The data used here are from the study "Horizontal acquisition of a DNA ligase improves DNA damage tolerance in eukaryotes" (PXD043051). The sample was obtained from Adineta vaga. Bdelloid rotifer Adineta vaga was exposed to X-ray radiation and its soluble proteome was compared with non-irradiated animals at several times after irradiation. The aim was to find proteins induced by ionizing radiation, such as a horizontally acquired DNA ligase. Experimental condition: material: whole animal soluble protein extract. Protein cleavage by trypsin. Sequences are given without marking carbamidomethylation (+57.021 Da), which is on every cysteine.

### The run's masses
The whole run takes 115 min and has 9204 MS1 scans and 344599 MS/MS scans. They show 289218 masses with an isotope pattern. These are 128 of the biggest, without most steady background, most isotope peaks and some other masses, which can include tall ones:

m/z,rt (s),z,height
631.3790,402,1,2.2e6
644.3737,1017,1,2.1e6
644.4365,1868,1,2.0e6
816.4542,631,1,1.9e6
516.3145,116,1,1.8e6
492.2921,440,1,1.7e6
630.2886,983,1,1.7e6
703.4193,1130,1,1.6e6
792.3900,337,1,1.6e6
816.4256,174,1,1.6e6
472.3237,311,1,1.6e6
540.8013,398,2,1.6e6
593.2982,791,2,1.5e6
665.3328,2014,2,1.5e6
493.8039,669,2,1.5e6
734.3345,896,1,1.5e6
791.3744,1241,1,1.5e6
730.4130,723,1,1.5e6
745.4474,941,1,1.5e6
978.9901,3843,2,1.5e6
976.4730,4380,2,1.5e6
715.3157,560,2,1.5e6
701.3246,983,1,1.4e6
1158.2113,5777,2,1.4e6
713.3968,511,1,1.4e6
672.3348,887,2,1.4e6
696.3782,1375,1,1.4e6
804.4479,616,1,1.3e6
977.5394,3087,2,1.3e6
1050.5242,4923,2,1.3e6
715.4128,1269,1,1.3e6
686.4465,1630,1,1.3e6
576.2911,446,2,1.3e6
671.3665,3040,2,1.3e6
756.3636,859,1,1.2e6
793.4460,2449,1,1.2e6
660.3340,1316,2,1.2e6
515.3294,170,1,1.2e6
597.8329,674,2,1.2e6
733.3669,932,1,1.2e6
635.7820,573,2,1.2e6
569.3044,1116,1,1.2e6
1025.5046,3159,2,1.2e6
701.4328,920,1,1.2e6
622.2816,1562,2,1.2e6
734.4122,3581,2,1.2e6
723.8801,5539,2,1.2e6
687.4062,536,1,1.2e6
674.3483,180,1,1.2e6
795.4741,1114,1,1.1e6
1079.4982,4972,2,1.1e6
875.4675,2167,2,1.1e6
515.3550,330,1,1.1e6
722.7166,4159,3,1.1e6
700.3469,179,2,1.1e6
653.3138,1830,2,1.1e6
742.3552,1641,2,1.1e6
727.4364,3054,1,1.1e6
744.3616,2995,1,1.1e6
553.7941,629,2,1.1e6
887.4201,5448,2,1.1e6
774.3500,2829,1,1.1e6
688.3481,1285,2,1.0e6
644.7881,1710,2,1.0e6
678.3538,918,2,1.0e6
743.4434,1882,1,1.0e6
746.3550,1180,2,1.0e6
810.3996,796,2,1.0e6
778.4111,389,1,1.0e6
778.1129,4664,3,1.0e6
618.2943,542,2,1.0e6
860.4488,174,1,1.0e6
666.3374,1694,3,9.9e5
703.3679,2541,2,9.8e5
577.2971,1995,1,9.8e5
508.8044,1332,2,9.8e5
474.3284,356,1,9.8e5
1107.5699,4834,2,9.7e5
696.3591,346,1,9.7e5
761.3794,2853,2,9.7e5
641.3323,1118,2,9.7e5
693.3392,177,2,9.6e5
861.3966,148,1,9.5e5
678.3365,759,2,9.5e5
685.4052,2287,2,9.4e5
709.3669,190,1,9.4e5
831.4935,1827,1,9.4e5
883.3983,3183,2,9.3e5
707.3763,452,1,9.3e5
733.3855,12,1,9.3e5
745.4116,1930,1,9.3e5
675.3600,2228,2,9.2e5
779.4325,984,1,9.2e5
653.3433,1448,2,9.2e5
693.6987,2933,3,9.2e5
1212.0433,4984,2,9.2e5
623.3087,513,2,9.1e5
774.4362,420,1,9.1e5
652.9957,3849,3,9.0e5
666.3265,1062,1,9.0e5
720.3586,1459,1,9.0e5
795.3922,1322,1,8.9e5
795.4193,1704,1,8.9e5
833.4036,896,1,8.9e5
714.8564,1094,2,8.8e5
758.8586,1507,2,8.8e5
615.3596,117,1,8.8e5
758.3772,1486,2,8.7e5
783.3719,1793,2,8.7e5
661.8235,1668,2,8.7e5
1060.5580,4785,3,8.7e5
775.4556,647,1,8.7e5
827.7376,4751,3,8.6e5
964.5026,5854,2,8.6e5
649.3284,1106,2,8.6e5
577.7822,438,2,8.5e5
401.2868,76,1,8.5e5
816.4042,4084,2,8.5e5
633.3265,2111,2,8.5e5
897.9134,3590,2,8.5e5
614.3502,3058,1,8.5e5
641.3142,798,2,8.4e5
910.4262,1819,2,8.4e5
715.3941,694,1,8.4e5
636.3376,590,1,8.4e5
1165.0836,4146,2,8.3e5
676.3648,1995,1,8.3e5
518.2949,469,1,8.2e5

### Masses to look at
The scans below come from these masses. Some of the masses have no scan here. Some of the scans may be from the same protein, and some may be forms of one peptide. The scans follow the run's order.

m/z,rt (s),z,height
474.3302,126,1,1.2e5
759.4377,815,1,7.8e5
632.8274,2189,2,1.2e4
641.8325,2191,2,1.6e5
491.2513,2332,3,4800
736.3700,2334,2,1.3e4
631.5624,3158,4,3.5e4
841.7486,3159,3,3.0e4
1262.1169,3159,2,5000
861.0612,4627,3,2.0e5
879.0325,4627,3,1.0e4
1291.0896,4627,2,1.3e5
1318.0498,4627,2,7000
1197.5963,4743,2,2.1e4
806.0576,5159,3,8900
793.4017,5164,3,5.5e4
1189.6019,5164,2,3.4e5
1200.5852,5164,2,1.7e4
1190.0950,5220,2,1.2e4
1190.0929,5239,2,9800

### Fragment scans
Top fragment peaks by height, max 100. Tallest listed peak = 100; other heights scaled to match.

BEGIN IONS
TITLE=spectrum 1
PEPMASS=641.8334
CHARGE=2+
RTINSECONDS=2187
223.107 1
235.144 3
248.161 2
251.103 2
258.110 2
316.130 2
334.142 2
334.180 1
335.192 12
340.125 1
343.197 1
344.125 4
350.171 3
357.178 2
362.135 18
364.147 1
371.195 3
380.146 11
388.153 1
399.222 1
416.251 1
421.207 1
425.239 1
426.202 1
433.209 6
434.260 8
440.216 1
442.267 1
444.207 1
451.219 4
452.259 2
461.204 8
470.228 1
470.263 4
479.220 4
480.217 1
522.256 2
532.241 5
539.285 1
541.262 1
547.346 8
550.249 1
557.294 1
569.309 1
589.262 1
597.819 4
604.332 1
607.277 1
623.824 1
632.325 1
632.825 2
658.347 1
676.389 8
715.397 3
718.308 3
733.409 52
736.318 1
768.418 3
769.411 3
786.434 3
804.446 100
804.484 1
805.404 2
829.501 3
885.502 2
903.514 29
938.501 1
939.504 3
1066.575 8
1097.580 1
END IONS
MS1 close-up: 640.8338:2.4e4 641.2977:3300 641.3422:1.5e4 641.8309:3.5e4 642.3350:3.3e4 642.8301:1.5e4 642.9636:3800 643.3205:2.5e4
Call: ESYVAGEIVSTK (prob. 99%)
Ion assignments: 223.107: internal SY-CO; 248.161: y2; 251.103: internal SY; 258.110: internal AGE; 335.192: y3; 350.171: internal SYV; 357.178: internal VAGE; 362.135: b3-H2O; 371.195: internal AGEI; 380.146: b3; 399.222: internal GEIV; 416.251: y4-H2O; 421.207: internal SYVA; 434.260: y4; 451.219: a4; 452.259: y9++; 461.204: b4-H2O; 479.220: b4; 522.256: a5; 532.241: b5-H2O; 547.346: y5; 550.249: b5; 589.262: b6-H2O; 607.277: b6; 632.825: precursor-H2O++; 676.389: y6; 715.397: y7-H2O; 718.308: b7-H2O; 733.409: y7; 736.318: b7; 786.434: y8-H2O; 804.446: y8; 885.502: y9-H2O; 903.514: y9; 1066.575: y10

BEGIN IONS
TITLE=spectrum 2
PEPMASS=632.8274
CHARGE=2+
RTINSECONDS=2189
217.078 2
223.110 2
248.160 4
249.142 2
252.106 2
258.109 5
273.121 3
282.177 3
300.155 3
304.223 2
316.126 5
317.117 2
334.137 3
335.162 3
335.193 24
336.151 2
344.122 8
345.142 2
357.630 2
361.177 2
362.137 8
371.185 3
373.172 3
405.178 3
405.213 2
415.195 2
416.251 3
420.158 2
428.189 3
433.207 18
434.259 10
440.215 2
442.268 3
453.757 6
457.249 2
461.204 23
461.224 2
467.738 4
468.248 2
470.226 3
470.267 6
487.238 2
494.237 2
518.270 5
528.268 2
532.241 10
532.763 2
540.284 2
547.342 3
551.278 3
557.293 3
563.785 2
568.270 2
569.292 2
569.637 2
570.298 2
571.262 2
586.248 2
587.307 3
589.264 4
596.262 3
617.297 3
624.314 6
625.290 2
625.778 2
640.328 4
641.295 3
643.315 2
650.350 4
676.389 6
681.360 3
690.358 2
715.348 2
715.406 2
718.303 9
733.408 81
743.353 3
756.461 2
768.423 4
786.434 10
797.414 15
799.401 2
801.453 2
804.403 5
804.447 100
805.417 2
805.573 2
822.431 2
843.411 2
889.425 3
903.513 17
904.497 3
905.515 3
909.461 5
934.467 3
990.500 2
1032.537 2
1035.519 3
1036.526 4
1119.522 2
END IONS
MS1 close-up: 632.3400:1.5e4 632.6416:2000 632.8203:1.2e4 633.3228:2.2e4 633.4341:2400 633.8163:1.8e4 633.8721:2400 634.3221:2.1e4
Compared with scan 1, the neutral mass is about 18.01 Da lighter. Recurring here: that scan's y2, y3, y4, y5, y6, y7, y8 and y9. Shifted by that mass: that scan's b3 to 362.137, b4 to 461.204, b5 to 532.241, b6 to 589.264, b7 to 718.303.
Call: [-18.0106]-ESYVAGEIVSTK (prob. 75%)
Ion assignments: 248.160: y2; 258.109: internal AGE; 300.155: internal GEI; 334.137: a3; 335.193: y3; 344.122: b3-H2O; 362.137: b3; 416.251: y4-H2O; 433.207: a4; 434.259: y4; 461.204: b4; 532.241: b5; 547.342: y5; 571.262: b6-H2O; 589.264: b6; 624.314: precursor-NH3++; 676.389: y6; 715.406: y7-H2O; 718.303: b7; 733.408: y7; 786.434: y8-H2O; 804.447: y8; 903.513: y9

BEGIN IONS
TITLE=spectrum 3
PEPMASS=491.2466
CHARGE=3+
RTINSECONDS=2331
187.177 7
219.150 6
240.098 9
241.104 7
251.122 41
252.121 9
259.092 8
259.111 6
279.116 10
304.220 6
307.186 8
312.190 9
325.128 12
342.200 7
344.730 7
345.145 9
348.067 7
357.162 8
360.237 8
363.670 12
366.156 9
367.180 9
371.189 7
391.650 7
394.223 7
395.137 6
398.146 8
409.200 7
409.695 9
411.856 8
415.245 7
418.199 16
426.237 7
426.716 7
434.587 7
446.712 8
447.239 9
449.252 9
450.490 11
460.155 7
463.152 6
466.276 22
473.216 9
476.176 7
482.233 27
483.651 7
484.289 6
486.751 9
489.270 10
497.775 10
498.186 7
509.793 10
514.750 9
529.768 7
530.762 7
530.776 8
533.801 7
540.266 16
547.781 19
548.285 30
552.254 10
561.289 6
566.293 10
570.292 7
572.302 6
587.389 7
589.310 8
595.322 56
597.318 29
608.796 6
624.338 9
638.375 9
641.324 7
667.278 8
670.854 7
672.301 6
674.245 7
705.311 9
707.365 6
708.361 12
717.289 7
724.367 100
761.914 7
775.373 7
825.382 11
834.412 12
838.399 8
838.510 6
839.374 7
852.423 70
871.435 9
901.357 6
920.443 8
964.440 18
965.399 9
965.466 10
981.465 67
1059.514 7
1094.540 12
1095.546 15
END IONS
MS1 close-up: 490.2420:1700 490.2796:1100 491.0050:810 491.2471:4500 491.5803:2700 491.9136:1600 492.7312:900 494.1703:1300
Call: MFVLEQEEYKR (prob. 99%)
Ion assignments: 251.122: a2; 259.092: internal EE; 279.116: b2; 418.199: y6-NH3++; 426.716: y6++; 449.252: y3-NH3; 466.276: y3; 482.233: y7-H2O++; 489.270: internal FVLE; 547.781: y8++; 595.322: y4; 597.318: y9++; 670.854: y10++; 724.367: y5; 834.412: y6-H2O; 852.423: y6; 964.440: y7-NH3; 981.465: y7; 1094.540: y8; 1095.546: y8 M+1

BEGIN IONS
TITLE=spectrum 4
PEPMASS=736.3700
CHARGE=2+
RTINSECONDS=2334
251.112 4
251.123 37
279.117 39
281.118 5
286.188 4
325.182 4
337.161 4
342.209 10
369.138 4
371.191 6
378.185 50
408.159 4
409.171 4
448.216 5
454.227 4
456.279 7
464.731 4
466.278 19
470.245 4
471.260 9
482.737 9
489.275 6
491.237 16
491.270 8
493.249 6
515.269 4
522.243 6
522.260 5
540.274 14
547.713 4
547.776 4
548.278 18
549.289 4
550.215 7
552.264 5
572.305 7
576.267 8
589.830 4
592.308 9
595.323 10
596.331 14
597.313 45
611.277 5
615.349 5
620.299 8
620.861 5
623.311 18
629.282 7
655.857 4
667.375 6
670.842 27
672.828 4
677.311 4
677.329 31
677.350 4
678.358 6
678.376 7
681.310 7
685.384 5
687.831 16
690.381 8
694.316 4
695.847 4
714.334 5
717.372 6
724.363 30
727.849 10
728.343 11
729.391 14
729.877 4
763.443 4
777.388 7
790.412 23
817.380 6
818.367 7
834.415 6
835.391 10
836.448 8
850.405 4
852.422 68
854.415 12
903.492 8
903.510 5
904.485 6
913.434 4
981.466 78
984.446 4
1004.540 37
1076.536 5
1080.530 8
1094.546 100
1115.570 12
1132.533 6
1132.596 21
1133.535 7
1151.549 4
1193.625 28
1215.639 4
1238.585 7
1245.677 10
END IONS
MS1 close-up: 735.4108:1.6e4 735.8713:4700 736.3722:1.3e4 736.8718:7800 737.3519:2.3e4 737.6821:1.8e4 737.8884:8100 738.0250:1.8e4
The same neutral mass as scan 3, in a different charge state and at about the same time. Shared peaks include that scan's y4, y5, y6, y7, y8, y8++, y9++ and y10++.
Call: MFVLEQEEYKR (prob. 99%)
Ion assignments: 251.123: a2; 279.117: b2; 286.188: y2-NH3; 371.191: internal LEQ; 378.185: b3; 466.278: y3; 489.275: internal FVLE; 491.237: y7++; 491.270: b4; 547.776: y8++; 550.215: internal QEEY; 595.323: y4; 597.313: y9++; 670.842: y10++; 724.363: y5; 727.849: precursor-NH3++; 834.415: y6-H2O; 835.391: y6-NH3; 852.422: y6; 981.466: y7; 1076.536: y8-H2O; 1094.546: y8; 1193.625: y9

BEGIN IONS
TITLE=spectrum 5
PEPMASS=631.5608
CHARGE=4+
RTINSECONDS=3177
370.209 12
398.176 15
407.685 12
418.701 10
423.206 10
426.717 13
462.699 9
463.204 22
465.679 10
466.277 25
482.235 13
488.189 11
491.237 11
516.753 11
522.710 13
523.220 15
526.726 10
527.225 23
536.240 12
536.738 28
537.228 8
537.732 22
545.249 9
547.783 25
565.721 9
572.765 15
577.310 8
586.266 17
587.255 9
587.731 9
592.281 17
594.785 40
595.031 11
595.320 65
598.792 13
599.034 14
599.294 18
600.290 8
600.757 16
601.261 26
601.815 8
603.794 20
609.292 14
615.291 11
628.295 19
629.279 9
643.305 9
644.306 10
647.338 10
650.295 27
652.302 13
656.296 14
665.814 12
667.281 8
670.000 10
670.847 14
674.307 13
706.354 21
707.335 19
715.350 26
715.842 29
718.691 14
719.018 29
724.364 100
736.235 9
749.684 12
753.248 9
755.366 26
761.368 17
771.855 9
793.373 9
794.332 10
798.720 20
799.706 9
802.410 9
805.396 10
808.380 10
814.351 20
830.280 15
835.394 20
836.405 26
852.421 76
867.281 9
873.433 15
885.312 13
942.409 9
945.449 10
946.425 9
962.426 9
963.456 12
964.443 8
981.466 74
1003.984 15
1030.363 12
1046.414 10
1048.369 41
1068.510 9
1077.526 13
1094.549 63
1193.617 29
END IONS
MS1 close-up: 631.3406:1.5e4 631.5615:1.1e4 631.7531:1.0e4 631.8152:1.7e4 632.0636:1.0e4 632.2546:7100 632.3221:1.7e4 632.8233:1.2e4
Against scan 4, the neutral mass is about 1051.49 Da heavier. Shared peaks include scan 4's y5, y6, y7, y7++, y8, y8++, y9 and y10++.
Call: LQQFFNHHMFVLEQEEYKR (prob. 99%)
Ion assignments: 370.209: b3; 423.206: internal QFF; 426.717: y6++; 466.277: y3; 482.235: y7-H2O++; 491.237: y7++; 536.240: internal FNHH; 547.783: y8++; 577.310: y4-H2O; 592.281: b9++; 595.320: y4; 665.814: b10++; 670.847: y10++; 706.354: y5-H2O; 707.335: y5-NH3; 715.350: b11++; 718.691: y16+++; 724.364: y5; 761.368: y17+++; 835.394: y6-NH3; 836.405: b13++; 852.421: y6; 873.433: y13++; 963.456: y7-H2O; 964.443: y7-NH3; 981.466: y7; 1003.984: y15++; 1068.510: y16-H2O++; 1077.526: y16++; 1094.549: y8; 1193.617: y9

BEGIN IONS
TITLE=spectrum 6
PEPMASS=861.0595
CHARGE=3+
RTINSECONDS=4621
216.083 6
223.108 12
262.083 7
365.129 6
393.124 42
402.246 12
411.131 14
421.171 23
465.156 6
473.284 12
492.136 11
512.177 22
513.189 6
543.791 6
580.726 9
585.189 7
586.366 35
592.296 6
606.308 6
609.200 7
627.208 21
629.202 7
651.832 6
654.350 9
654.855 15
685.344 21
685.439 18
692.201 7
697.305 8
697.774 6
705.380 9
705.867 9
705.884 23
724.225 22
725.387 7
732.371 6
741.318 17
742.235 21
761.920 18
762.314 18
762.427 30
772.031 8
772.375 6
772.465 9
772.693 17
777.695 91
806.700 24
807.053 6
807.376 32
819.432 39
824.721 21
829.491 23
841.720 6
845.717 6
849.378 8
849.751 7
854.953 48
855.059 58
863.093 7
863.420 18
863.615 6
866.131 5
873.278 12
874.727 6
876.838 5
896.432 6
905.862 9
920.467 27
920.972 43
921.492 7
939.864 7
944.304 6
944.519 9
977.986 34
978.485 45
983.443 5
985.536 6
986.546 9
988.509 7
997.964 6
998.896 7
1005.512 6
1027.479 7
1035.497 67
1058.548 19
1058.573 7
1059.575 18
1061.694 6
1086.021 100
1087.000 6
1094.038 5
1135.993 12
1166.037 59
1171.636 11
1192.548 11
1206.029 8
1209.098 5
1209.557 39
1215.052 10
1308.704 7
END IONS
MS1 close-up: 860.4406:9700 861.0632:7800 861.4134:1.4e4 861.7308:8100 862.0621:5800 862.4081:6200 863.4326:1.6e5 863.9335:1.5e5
Call: YSCTDDMADLTHLNDGSVLANLR (prob. 99%)
Ion assignments: 223.108: a2; 262.083: internal CT; 393.124: b3-H2O; 402.246: y3; 411.131: b3; 473.284: y4; 492.136: internal CTDD; 512.177: b4; 586.366: y5; 609.200: b5-H2O; 627.208: b5; 654.855: y12++; 685.439: y6; 705.380: y13++; 724.225: b6-H2O; 742.235: b6; 761.920: y14++; 762.314: b13++; 762.427: y14++ M+1; 772.465: y7; 777.695: y21+++; 806.700: y22+++; 819.432: y15++; 829.491: y8; 854.953: y16++; 855.059: precursor-H2O+++; 873.278: b7; 876.838: b15++; 920.467: y17++; 920.972: y17++ M+1; 939.864: b17-H2O++; 944.304: b8; 944.519: y9; 977.986: y18++; 978.485: y18++ M+1; 1035.497: y19++; 1058.548: y10; 1086.021: y20++; 1166.037: y21++; 1171.636: y11; 1209.557: y22++; 1308.704: y12

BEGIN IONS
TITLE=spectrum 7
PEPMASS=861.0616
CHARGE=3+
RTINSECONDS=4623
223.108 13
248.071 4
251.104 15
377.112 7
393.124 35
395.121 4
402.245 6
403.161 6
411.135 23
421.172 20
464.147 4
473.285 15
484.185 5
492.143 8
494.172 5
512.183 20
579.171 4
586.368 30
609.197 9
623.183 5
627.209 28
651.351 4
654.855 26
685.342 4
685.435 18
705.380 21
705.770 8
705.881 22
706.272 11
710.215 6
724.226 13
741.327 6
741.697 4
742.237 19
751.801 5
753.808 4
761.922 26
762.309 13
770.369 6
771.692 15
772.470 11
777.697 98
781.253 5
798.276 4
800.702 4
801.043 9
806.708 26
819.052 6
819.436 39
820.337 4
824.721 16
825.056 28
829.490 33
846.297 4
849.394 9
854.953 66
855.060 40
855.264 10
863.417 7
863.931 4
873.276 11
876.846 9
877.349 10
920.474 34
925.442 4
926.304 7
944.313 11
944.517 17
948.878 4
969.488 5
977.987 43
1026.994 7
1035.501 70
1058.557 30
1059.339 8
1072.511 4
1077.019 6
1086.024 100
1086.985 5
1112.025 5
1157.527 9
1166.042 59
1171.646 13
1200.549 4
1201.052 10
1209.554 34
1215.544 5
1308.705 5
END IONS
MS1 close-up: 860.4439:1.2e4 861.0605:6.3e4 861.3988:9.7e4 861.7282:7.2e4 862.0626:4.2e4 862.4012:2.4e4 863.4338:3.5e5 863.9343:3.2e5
The same precursor as scan 6 and at about the same time. The peaks in common include that scan's y17++, y18++, y19++, y20++, y21++, y21+++, y22++ and y22+++.
Call: YSCTDDMADLTHLNDGSVLANLR (prob. 99%)
Ion assignments: 223.108: a2; 248.071: internal SC; 251.104: b2; 377.112: internal CTD; 393.124: b3-H2O; 402.245: y3; 411.135: b3; 464.147: internal SCTD; 473.285: y4; 484.185: a4; 492.143: internal CTDD; 494.172: b4-H2O; 512.183: b4; 586.368: y5; 609.197: b5-H2O; 627.209: b5; 654.855: y12++; 685.435: y6; 705.380: y13++; 705.770: b12++; 705.881: y13++ M+1; 706.272: b12++ M+1; 724.226: b6-H2O; 742.237: b6; 761.922: y14++; 762.309: b13++; 772.470: y7; 777.697: y21+++; 806.708: y22+++; 819.436: y15++; 829.490: y8; 854.953: y16++; 855.060: precursor-H2O+++; 855.264: b7-H2O; 873.276: b7; 876.846: b15++; 877.349: b15++ M+1; 920.474: y17++; 926.304: b8-H2O; 944.313: b8; 944.517: y9; 948.878: b17++; 977.987: y18++; 1026.994: y19-NH3++; 1035.501: y19++; 1058.557: y10; 1059.339: b9; 1077.019: y20-H2O++; 1086.024: y20++; 1157.527: y21-NH3++; 1166.042: y21++; 1171.646: y11; 1200.549: y22-H2O++; 1201.052: y22-NH3++; 1209.554: y22++; 1308.705: y12

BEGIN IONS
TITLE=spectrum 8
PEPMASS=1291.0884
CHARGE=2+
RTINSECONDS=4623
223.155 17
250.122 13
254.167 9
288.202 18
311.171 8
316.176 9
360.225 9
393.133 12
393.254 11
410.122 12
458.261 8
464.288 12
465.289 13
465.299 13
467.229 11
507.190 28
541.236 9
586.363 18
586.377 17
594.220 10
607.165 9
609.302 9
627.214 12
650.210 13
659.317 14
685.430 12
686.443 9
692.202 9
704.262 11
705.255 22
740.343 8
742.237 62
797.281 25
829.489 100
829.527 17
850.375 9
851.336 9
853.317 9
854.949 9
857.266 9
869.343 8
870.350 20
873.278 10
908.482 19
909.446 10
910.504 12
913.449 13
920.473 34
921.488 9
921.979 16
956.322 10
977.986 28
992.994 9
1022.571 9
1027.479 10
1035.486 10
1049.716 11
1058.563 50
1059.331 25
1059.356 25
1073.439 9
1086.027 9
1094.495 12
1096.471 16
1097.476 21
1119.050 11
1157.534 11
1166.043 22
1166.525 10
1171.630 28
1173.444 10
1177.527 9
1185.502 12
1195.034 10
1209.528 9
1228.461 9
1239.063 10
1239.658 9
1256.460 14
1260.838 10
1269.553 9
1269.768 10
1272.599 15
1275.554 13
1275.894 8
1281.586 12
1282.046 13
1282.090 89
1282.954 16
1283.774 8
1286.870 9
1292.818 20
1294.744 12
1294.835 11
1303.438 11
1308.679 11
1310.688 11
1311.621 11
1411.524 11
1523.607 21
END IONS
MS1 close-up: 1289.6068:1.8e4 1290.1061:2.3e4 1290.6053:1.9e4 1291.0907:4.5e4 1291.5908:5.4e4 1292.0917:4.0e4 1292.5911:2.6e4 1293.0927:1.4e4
The same neutral mass as scan 7, at another charge and at about the same time. The peaks in common include scan 7's y11, y12, y16++, y17++, y18++, y19++, y20++ and y21++.
Call: YSCTDDMADLTHLNDGSVLANLR (prob. 99%)
Ion assignments: 288.202: y2; 586.363: y5; 627.214: b5; 685.430: y6; 742.237: b6; 829.489: y8; 854.949: y16++; 873.278: b7; 920.473: y17++; 977.986: y18++; 1035.486: y19++; 1058.563: y10; 1059.331: b9; 1086.027: y20++; 1157.534: y21-NH3++; 1166.043: y21++; 1171.630: y11; 1195.034: b22-H2O++; 1282.090: precursor-H2O++; 1308.679: y12; 1523.607: b13

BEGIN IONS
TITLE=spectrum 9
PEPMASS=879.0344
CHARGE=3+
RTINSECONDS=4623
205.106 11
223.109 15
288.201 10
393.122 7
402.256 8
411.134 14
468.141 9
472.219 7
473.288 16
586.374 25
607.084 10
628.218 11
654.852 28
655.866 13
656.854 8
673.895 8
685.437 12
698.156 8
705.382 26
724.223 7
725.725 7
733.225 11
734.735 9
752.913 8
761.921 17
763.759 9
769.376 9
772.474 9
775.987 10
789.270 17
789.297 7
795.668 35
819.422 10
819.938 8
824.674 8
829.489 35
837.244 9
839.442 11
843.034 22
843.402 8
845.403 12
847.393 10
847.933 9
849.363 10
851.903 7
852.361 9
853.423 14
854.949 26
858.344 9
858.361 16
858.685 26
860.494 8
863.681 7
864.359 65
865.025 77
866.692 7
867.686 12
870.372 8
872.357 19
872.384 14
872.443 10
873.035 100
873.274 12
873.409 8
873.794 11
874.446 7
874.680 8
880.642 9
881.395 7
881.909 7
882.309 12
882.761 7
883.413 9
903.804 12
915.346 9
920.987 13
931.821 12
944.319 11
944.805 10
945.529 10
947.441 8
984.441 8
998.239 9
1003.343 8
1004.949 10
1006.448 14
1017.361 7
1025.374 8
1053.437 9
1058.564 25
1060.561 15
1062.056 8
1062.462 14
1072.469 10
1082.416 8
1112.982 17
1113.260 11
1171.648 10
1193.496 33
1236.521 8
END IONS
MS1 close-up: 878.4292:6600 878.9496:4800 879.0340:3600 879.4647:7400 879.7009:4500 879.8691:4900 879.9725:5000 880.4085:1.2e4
Compared with scan 7, this peptide measures about 53.92 Da heavier. The peaks in common include scan 7's y8, y10, y11, y12++, y13++, y14++, y15++ and y16++. Shifted by that mass, divided by the ion's charge: that scan's b8 to 998.239, b9 to 1113.260, b13++ to 789.270, b15++ to 903.804, y18++ to 1004.949.
Call: YSCTDDM[+15.9949]ADLTHLNDGSVLANLR, carrying a calcium ion in place of two protons (+37.947 Da) at an undetermined site (prob. 90%)
Ion assignments: 223.109: a2; 288.201: y2; 393.122: b3-H2O; 411.134: b3; 473.288: y4; 586.374: y5; 654.852: y12++; 685.437: y6; 705.382: y13++; 752.913: y14-H2O++; 761.921: y14++; 772.474: y7; 789.270: b13++; 795.668: y21+++; 819.422: y15++; 829.489: y8; 854.949: y16++; 873.035: precursor-H2O+++; 903.804: b15++; 998.239: b8; 1004.949: y18++; 1025.374: b18++; 1058.564: y10; 1062.462: y19++; 1112.982: y20++; 1113.260: b9; 1171.648: y11; 1236.521: y22++

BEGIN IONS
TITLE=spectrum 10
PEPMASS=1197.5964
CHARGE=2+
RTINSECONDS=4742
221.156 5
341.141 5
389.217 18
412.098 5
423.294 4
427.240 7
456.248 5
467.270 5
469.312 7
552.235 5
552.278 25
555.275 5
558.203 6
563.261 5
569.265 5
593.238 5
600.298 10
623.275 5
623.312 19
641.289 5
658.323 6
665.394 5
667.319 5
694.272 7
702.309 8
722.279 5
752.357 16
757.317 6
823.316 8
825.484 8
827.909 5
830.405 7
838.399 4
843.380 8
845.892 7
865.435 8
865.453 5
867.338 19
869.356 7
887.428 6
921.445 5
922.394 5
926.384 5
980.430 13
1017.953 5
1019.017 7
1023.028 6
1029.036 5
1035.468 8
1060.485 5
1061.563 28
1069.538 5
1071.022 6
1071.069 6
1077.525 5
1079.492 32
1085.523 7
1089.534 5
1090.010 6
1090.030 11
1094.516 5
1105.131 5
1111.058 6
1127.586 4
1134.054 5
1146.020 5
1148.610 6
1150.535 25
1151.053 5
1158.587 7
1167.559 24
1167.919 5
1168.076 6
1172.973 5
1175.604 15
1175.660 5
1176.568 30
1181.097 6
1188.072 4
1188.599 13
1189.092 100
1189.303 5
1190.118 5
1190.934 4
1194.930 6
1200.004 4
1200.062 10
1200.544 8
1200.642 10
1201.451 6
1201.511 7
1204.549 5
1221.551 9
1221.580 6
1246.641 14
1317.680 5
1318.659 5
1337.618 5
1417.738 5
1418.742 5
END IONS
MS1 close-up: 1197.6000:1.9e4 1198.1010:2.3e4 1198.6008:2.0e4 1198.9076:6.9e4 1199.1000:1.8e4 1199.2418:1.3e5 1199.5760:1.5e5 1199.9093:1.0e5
Call: TM[+15.9949]TLEDQIISANPVLEAYGNAK (prob. 90%)
Ion assignments: 389.217: y4; 552.278: y5; 623.312: y6; 752.357: y7; 865.435: y8; 1023.028: y19++; 1061.563: y10; 1158.587: y11-NH3; 1175.604: y11; 1188.599: precursor-H2O++; 1189.092: precursor-NH3++; 1246.641: y12

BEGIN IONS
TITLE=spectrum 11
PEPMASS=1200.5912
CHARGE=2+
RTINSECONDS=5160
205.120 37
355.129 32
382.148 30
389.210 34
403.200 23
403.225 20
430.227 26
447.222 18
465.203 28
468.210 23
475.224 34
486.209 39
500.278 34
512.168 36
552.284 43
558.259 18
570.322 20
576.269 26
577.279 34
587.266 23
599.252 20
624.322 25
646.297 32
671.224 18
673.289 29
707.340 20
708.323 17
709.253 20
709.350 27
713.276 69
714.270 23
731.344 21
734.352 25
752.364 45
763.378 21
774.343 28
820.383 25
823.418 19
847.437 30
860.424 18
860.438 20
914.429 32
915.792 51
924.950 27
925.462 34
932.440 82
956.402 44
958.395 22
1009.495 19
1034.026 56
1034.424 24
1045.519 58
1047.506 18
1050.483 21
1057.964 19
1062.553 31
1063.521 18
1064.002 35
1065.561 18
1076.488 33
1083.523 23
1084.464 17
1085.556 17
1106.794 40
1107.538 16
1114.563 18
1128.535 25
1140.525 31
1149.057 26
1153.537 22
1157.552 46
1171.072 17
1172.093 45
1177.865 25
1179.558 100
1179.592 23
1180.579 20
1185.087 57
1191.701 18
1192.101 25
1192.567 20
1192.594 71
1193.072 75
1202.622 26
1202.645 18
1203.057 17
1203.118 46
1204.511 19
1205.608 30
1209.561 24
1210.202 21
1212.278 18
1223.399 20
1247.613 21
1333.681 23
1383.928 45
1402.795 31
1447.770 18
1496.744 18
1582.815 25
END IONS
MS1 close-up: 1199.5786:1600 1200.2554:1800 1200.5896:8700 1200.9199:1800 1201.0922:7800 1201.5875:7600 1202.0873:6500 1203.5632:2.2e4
Call: TMTLEDQIISANPVLEAYGNAK with a sodium ion in place of a proton (+21.982 Da) (unlocalised) (prob. 40%)
Ion assignments: 389.210: y4; 447.222: b4; 552.284: y5; 558.259: b5-H2O; 576.269: b5; 673.289: b6-H2O; 774.343: y7; 914.429: b8-H2O; 932.440: b8; 1034.026: y19++; 1045.519: b9; 1083.523: y10; 1114.563: b10-H2O; 1179.592: y11-H2O; 1180.579: y11-NH3; 1496.744: b14-NH3

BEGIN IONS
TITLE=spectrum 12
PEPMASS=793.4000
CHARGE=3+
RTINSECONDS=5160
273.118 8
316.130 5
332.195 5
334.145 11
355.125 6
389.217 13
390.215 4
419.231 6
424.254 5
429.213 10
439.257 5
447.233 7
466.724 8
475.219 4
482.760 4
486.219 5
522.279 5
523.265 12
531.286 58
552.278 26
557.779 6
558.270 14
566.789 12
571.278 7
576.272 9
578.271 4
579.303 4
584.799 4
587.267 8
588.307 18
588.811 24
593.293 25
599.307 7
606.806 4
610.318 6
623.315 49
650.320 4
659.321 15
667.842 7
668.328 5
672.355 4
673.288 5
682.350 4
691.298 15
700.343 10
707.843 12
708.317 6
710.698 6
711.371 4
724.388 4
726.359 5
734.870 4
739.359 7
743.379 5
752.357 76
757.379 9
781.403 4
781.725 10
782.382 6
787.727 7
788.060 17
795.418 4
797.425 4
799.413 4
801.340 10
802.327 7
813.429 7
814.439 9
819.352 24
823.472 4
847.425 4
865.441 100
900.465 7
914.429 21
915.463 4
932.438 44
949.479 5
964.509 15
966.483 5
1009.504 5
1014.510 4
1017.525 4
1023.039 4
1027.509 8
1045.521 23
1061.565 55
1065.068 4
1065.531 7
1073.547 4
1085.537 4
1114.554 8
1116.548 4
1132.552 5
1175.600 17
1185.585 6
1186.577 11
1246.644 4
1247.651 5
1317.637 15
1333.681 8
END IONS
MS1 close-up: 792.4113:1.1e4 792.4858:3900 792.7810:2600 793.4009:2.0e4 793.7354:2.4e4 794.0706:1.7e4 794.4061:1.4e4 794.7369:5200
Against scan 10, this peptide measures about 16.00 Da lighter. Shared peaks include scan 10's y5, y6, y7, y8, y10, y11, y12 and y19++.
Call: TMTLEDQIISANPVLEAYGNAK (prob. 99%)
Ion assignments: 273.118: internal SAN; 316.130: b3-H2O; 332.195: y3; 334.145: b3; 389.217: y4; 419.231: a4; 424.254: internal NPVL; 429.213: b4-H2O; 439.257: internal PVLE; 447.233: b4; 475.219: internal MTLE; 482.760: y9++; 486.219: internal LEDQ; 522.279: y10-H2O++; 531.286: y10++; 552.278: y5; 558.270: b5-H2O; 576.272: b5; 579.303: y11-H2O++; 588.307: y11++; 588.811: y11++ M+1; 623.315: y6; 673.288: b6-H2O; 691.298: b6; 752.357: y7; 787.727: precursor-NH3+++; 788.060: precursor-NH3+++ M+1; 801.340: b7-H2O; 802.327: b7-NH3; 819.352: b7; 847.425: y8-H2O; 865.441: y8; 914.429: b8-H2O; 932.438: b8; 964.509: y9; 966.483: y18++; 1014.510: y19-NH3++; 1017.525: a9; 1023.039: y19++; 1027.509: b9-H2O; 1045.521: b9; 1061.565: y10; 1073.547: y20++; 1114.554: b10-H2O; 1132.552: b10; 1175.600: y11; 1185.585: b11-H2O; 1186.577: b11-NH3; 1246.644: y12; 1247.651: y12 M+1; 1317.637: b12; 1333.681: y13

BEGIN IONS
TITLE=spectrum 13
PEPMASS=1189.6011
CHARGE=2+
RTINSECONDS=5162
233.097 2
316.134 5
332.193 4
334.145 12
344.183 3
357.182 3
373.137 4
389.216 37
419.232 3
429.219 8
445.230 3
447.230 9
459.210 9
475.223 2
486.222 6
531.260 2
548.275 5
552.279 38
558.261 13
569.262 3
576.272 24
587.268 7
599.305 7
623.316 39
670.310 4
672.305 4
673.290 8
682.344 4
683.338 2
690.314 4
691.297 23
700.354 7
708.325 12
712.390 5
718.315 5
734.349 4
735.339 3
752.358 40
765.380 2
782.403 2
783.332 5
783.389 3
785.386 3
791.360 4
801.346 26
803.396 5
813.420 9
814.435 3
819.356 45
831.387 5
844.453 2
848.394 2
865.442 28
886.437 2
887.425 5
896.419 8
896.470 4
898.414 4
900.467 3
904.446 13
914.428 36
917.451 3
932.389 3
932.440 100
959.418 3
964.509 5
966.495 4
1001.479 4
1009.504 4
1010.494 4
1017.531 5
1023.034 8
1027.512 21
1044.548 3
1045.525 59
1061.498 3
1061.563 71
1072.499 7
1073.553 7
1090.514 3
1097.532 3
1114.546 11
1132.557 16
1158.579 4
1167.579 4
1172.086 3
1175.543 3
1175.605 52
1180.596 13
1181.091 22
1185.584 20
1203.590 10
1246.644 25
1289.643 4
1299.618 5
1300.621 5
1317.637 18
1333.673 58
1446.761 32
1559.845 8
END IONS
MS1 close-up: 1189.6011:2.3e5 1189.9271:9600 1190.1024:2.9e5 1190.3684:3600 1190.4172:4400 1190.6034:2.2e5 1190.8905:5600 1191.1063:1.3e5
The same neutral mass as scan 12, in a different charge state and at about the same time. Shared peaks include scan 12's y9, y10, y11, y12, y13, y18++, y19++ and y20++.
Call: TMTLEDQIISANPVLEAYGNAK (prob. 99%)
Ion assignments: 233.097: b2; 316.134: b3-H2O; 332.193: y3; 334.145: b3; 344.183: internal TLE; 373.137: internal EDQ; 389.216: y4; 419.232: a4; 429.219: b4-H2O; 447.230: b4; 459.210: internal TLED; 475.223: internal MTLE; 486.222: internal LEDQ; 548.275: a5; 552.279: y5; 558.261: b5-H2O; 576.272: b5; 623.316: y6; 673.290: b6-H2O; 691.297: b6; 734.349: y7-H2O; 752.358: y7; 791.360: a7; 801.346: b7-H2O; 819.356: b7; 844.453: y16++; 865.442: y8; 904.446: a8; 914.428: b8-H2O; 932.440: b8; 964.509: y9; 966.495: y18++; 1017.531: a9; 1023.034: y19++; 1027.512: b9-H2O; 1045.525: b9; 1061.563: y10; 1073.553: y20++; 1114.546: b10-H2O; 1132.557: b10; 1158.579: y11-NH3; 1175.605: y11; 1180.596: precursor-H2O++; 1181.091: precursor-NH3++; 1185.584: b11-H2O; 1203.590: b11; 1246.644: y12; 1289.643: a12; 1299.618: b12-H2O; 1300.621: b12-NH3; 1317.637: b12; 1333.673: y13; 1446.761: y14; 1559.845: y15

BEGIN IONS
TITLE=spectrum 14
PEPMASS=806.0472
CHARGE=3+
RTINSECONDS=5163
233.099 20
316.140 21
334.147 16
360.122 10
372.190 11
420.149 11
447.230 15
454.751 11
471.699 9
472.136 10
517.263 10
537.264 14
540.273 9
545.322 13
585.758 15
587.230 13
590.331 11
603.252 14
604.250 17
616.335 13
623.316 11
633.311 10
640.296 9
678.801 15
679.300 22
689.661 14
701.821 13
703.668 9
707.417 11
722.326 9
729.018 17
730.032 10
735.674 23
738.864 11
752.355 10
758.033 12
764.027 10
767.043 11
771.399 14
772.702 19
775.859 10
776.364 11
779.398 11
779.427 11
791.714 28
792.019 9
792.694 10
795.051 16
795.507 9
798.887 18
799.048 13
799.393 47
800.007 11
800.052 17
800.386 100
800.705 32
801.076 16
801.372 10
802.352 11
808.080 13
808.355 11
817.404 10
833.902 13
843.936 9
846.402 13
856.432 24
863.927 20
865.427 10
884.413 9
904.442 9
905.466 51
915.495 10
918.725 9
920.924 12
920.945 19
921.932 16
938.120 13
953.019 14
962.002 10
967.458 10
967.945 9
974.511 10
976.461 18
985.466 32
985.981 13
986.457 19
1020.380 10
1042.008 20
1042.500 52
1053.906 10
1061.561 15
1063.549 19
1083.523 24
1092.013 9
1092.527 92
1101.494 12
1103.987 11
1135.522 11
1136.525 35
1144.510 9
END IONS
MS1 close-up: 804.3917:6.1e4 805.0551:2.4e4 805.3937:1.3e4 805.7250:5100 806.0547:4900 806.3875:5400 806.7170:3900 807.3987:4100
Call: TMTLEDQIISANPVLEAYGNAK, carrying a calcium ion in place of two protons (+37.947 Da) at an undetermined site (prob. 35%)
Ion assignments: 233.099: b2; 334.147: b3; 372.190: y4-NH3; 447.230: b4; 623.316: y6; 752.355: y7; 800.052: precursor-H2O+++; 800.386: precursor-NH3+++; 865.427: y8; 920.945: y17++; 976.461: y18-H2O++; 985.466: y18++; 1042.008: y19++; 1061.561: y10; 1083.523: y20-H2O++; 1092.527: y20++

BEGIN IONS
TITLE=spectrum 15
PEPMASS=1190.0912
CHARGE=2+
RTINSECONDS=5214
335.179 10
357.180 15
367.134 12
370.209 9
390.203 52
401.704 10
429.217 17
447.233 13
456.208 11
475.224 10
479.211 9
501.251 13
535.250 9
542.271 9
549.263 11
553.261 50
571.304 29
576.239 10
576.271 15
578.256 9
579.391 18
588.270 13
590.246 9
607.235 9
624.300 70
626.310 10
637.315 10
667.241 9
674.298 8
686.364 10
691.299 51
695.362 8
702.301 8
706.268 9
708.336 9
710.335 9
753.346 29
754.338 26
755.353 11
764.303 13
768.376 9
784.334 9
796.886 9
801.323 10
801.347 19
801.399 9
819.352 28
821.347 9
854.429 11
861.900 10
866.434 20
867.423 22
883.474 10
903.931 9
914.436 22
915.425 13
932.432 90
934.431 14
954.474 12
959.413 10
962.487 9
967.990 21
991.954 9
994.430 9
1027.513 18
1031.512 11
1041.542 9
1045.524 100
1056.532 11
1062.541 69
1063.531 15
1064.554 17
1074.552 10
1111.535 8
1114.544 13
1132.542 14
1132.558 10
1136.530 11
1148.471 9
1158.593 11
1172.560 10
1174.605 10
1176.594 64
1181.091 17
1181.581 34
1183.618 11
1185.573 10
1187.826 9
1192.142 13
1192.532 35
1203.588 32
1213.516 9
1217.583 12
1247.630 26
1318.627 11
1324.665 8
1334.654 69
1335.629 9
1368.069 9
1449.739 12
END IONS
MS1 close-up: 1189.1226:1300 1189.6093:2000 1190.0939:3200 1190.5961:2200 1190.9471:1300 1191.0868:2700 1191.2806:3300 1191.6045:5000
Relative to scan 13, the neutral mass is about 0.98 Da heavier. Shared peaks include that scan's b4, b5, b6, b7, b8, b9, b10 and b11. Shifted by that mass: that scan's y4 to 390.203, y5 to 553.261, y6 to 624.300, y7 to 753.346, y8 to 866.434.
Call: TMTLEDQIISANPVLEAYGN[+0.9840]AK (prob. 90%)
Ion assignments: 357.180: internal DQI; 390.203: y4; 429.217: b4-H2O; 447.233: b4; 475.224: internal MTLE; 553.261: y5; 576.271: b5; 624.300: y6; 691.299: b6; 753.346: y7; 801.347: b7-H2O; 819.352: b7; 866.434: y8; 914.436: b8-H2O; 915.425: b8-NH3; 932.432: b8; 1027.513: b9-H2O; 1045.524: b9; 1062.541: y10; 1114.544: b10-H2O; 1132.558: b10; 1158.593: y11-H2O; 1176.594: y11; 1181.091: precursor-H2O++; 1181.581: precursor-NH3++; 1185.573: b11-H2O; 1203.588: b11; 1247.630: y12; 1334.654: y13

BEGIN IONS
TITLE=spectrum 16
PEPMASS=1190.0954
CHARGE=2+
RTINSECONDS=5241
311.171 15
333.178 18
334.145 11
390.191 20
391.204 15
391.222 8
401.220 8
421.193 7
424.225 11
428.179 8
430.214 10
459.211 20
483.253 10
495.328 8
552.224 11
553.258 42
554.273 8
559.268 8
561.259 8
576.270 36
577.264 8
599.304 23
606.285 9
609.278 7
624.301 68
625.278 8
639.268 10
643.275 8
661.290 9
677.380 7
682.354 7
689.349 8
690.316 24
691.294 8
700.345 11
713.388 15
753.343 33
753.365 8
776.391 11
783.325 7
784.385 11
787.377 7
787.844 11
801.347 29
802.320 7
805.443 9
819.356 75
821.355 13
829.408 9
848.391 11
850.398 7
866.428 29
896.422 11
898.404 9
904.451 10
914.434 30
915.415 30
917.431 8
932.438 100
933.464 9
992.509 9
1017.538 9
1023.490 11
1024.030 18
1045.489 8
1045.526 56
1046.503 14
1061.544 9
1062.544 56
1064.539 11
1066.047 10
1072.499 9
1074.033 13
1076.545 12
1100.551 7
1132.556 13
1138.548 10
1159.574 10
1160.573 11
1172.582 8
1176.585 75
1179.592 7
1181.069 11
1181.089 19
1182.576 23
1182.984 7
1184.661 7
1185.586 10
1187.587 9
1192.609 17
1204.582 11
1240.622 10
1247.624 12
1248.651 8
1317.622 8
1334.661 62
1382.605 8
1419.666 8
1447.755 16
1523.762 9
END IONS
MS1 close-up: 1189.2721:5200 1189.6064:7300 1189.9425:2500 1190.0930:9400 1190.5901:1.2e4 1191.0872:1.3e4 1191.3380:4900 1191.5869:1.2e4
Call: TMTLEDQIISANPVLEAYGN[+0.9840]AK (prob. 50%)
Ion assignments: 311.171: internal NPV; 333.178: y3; 334.145: b3; 459.211: internal TLED; 553.258: y5; 576.270: b5; 624.301: y6; 691.294: b6; 753.343: y7; 801.347: b7-H2O; 802.320: b7-NH3; 819.356: b7; 866.428: y8; 904.451: a8; 914.434: b8-H2O; 915.415: b8-NH3; 932.438: b8; 1045.526: b9; 1062.544: y10; 1074.033: y20++; 1132.556: b10; 1159.574: y11-NH3; 1160.573: y11-NH3 M+1; 1176.585: y11; 1181.089: precursor-H2O++; 1185.586: b11-H2O; 1247.624: y12; 1317.622: b12; 1334.661: y13; 1447.755: y14

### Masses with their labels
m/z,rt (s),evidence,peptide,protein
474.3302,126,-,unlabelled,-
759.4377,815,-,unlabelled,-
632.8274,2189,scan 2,[-18.0106]-ESYVAGEIVSTK (uncertain),"Myosin heavy chain (A0A815FLX4), if the peptide is right"
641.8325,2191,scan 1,ESYVAGEIVSTK,Myosin heavy chain (A0A815FLX4)
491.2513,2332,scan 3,MFVLEQEEYKR,Myosin heavy chain (A0A815FLX4)
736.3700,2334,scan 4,MFVLEQEEYKR,Myosin heavy chain (A0A815FLX4)
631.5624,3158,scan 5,LQQFFNHHMFVLEQEEYKR,Myosin heavy chain (A0A815FLX4)
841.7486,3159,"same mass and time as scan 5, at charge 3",LQQFFNHHMFVLEQEEYKR,Myosin heavy chain (A0A815FLX4)
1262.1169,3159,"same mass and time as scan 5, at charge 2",LQQFFNHHMFVLEQEEYKR,Myosin heavy chain (A0A815FLX4)
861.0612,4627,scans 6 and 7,YSCTDDMADLTHLNDGSVLANLR,Myosin heavy chain (A0A815FLX4)
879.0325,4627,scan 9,YSCTDDM[+15.9949]ADLTHLNDGSVLANLR with a calcium ion in place of two protons (+37.947 Da) (unlocalised),Myosin heavy chain (A0A815FLX4)
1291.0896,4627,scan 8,YSCTDDMADLTHLNDGSVLANLR,Myosin heavy chain (A0A815FLX4)
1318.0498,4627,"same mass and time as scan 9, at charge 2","YSCTDDM[+15.9949]ADLTHLNDGSVLANLR, carrying a calcium ion in place of two protons (+37.947 Da) at an undetermined site",Myosin heavy chain (A0A815FLX4)
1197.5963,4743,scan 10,TM[+15.9949]TLEDQIISANPVLEAYGNAK,Myosin heavy chain (A0A815FLX4)
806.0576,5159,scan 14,"TMTLEDQIISANPVLEAYGNAK, carrying a calcium ion in place of two protons (+37.947 Da) at an undetermined site (only a guess)","Myosin heavy chain (A0A815FLX4), if the peptide is right"
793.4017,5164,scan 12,TMTLEDQIISANPVLEAYGNAK,Myosin heavy chain (A0A815FLX4)
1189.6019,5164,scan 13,TMTLEDQIISANPVLEAYGNAK,Myosin heavy chain (A0A815FLX4)
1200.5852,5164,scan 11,TMTLEDQIISANPVLEAYGNAK with a sodium ion in place of a proton (+21.982 Da); the site is not settled (only a guess),"Myosin heavy chain (A0A815FLX4), if the peptide is right"
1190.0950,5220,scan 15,TMTLEDQIISANPVLEAYGN[+0.9840]AK,Myosin heavy chain (A0A815FLX4)
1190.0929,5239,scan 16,TMTLEDQIISANPVLEAYGN[+0.9840]AK (only a guess),"Myosin heavy chain (A0A815FLX4), if the peptide is right"

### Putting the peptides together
- Scans 1, 3, 4, 5, 6, 7, 8, 9, 10, 12, 13 and 15: 5 peptides of Myosin heavy chain (EDS130_LOCUS32064, A0A815FLX4, Adineta ricciae). These scans cover residues 47-58, 87-109, 215-236 and 487-505 of its 1957 residues. Scans 2, 11, 14 and 16 may belong here too.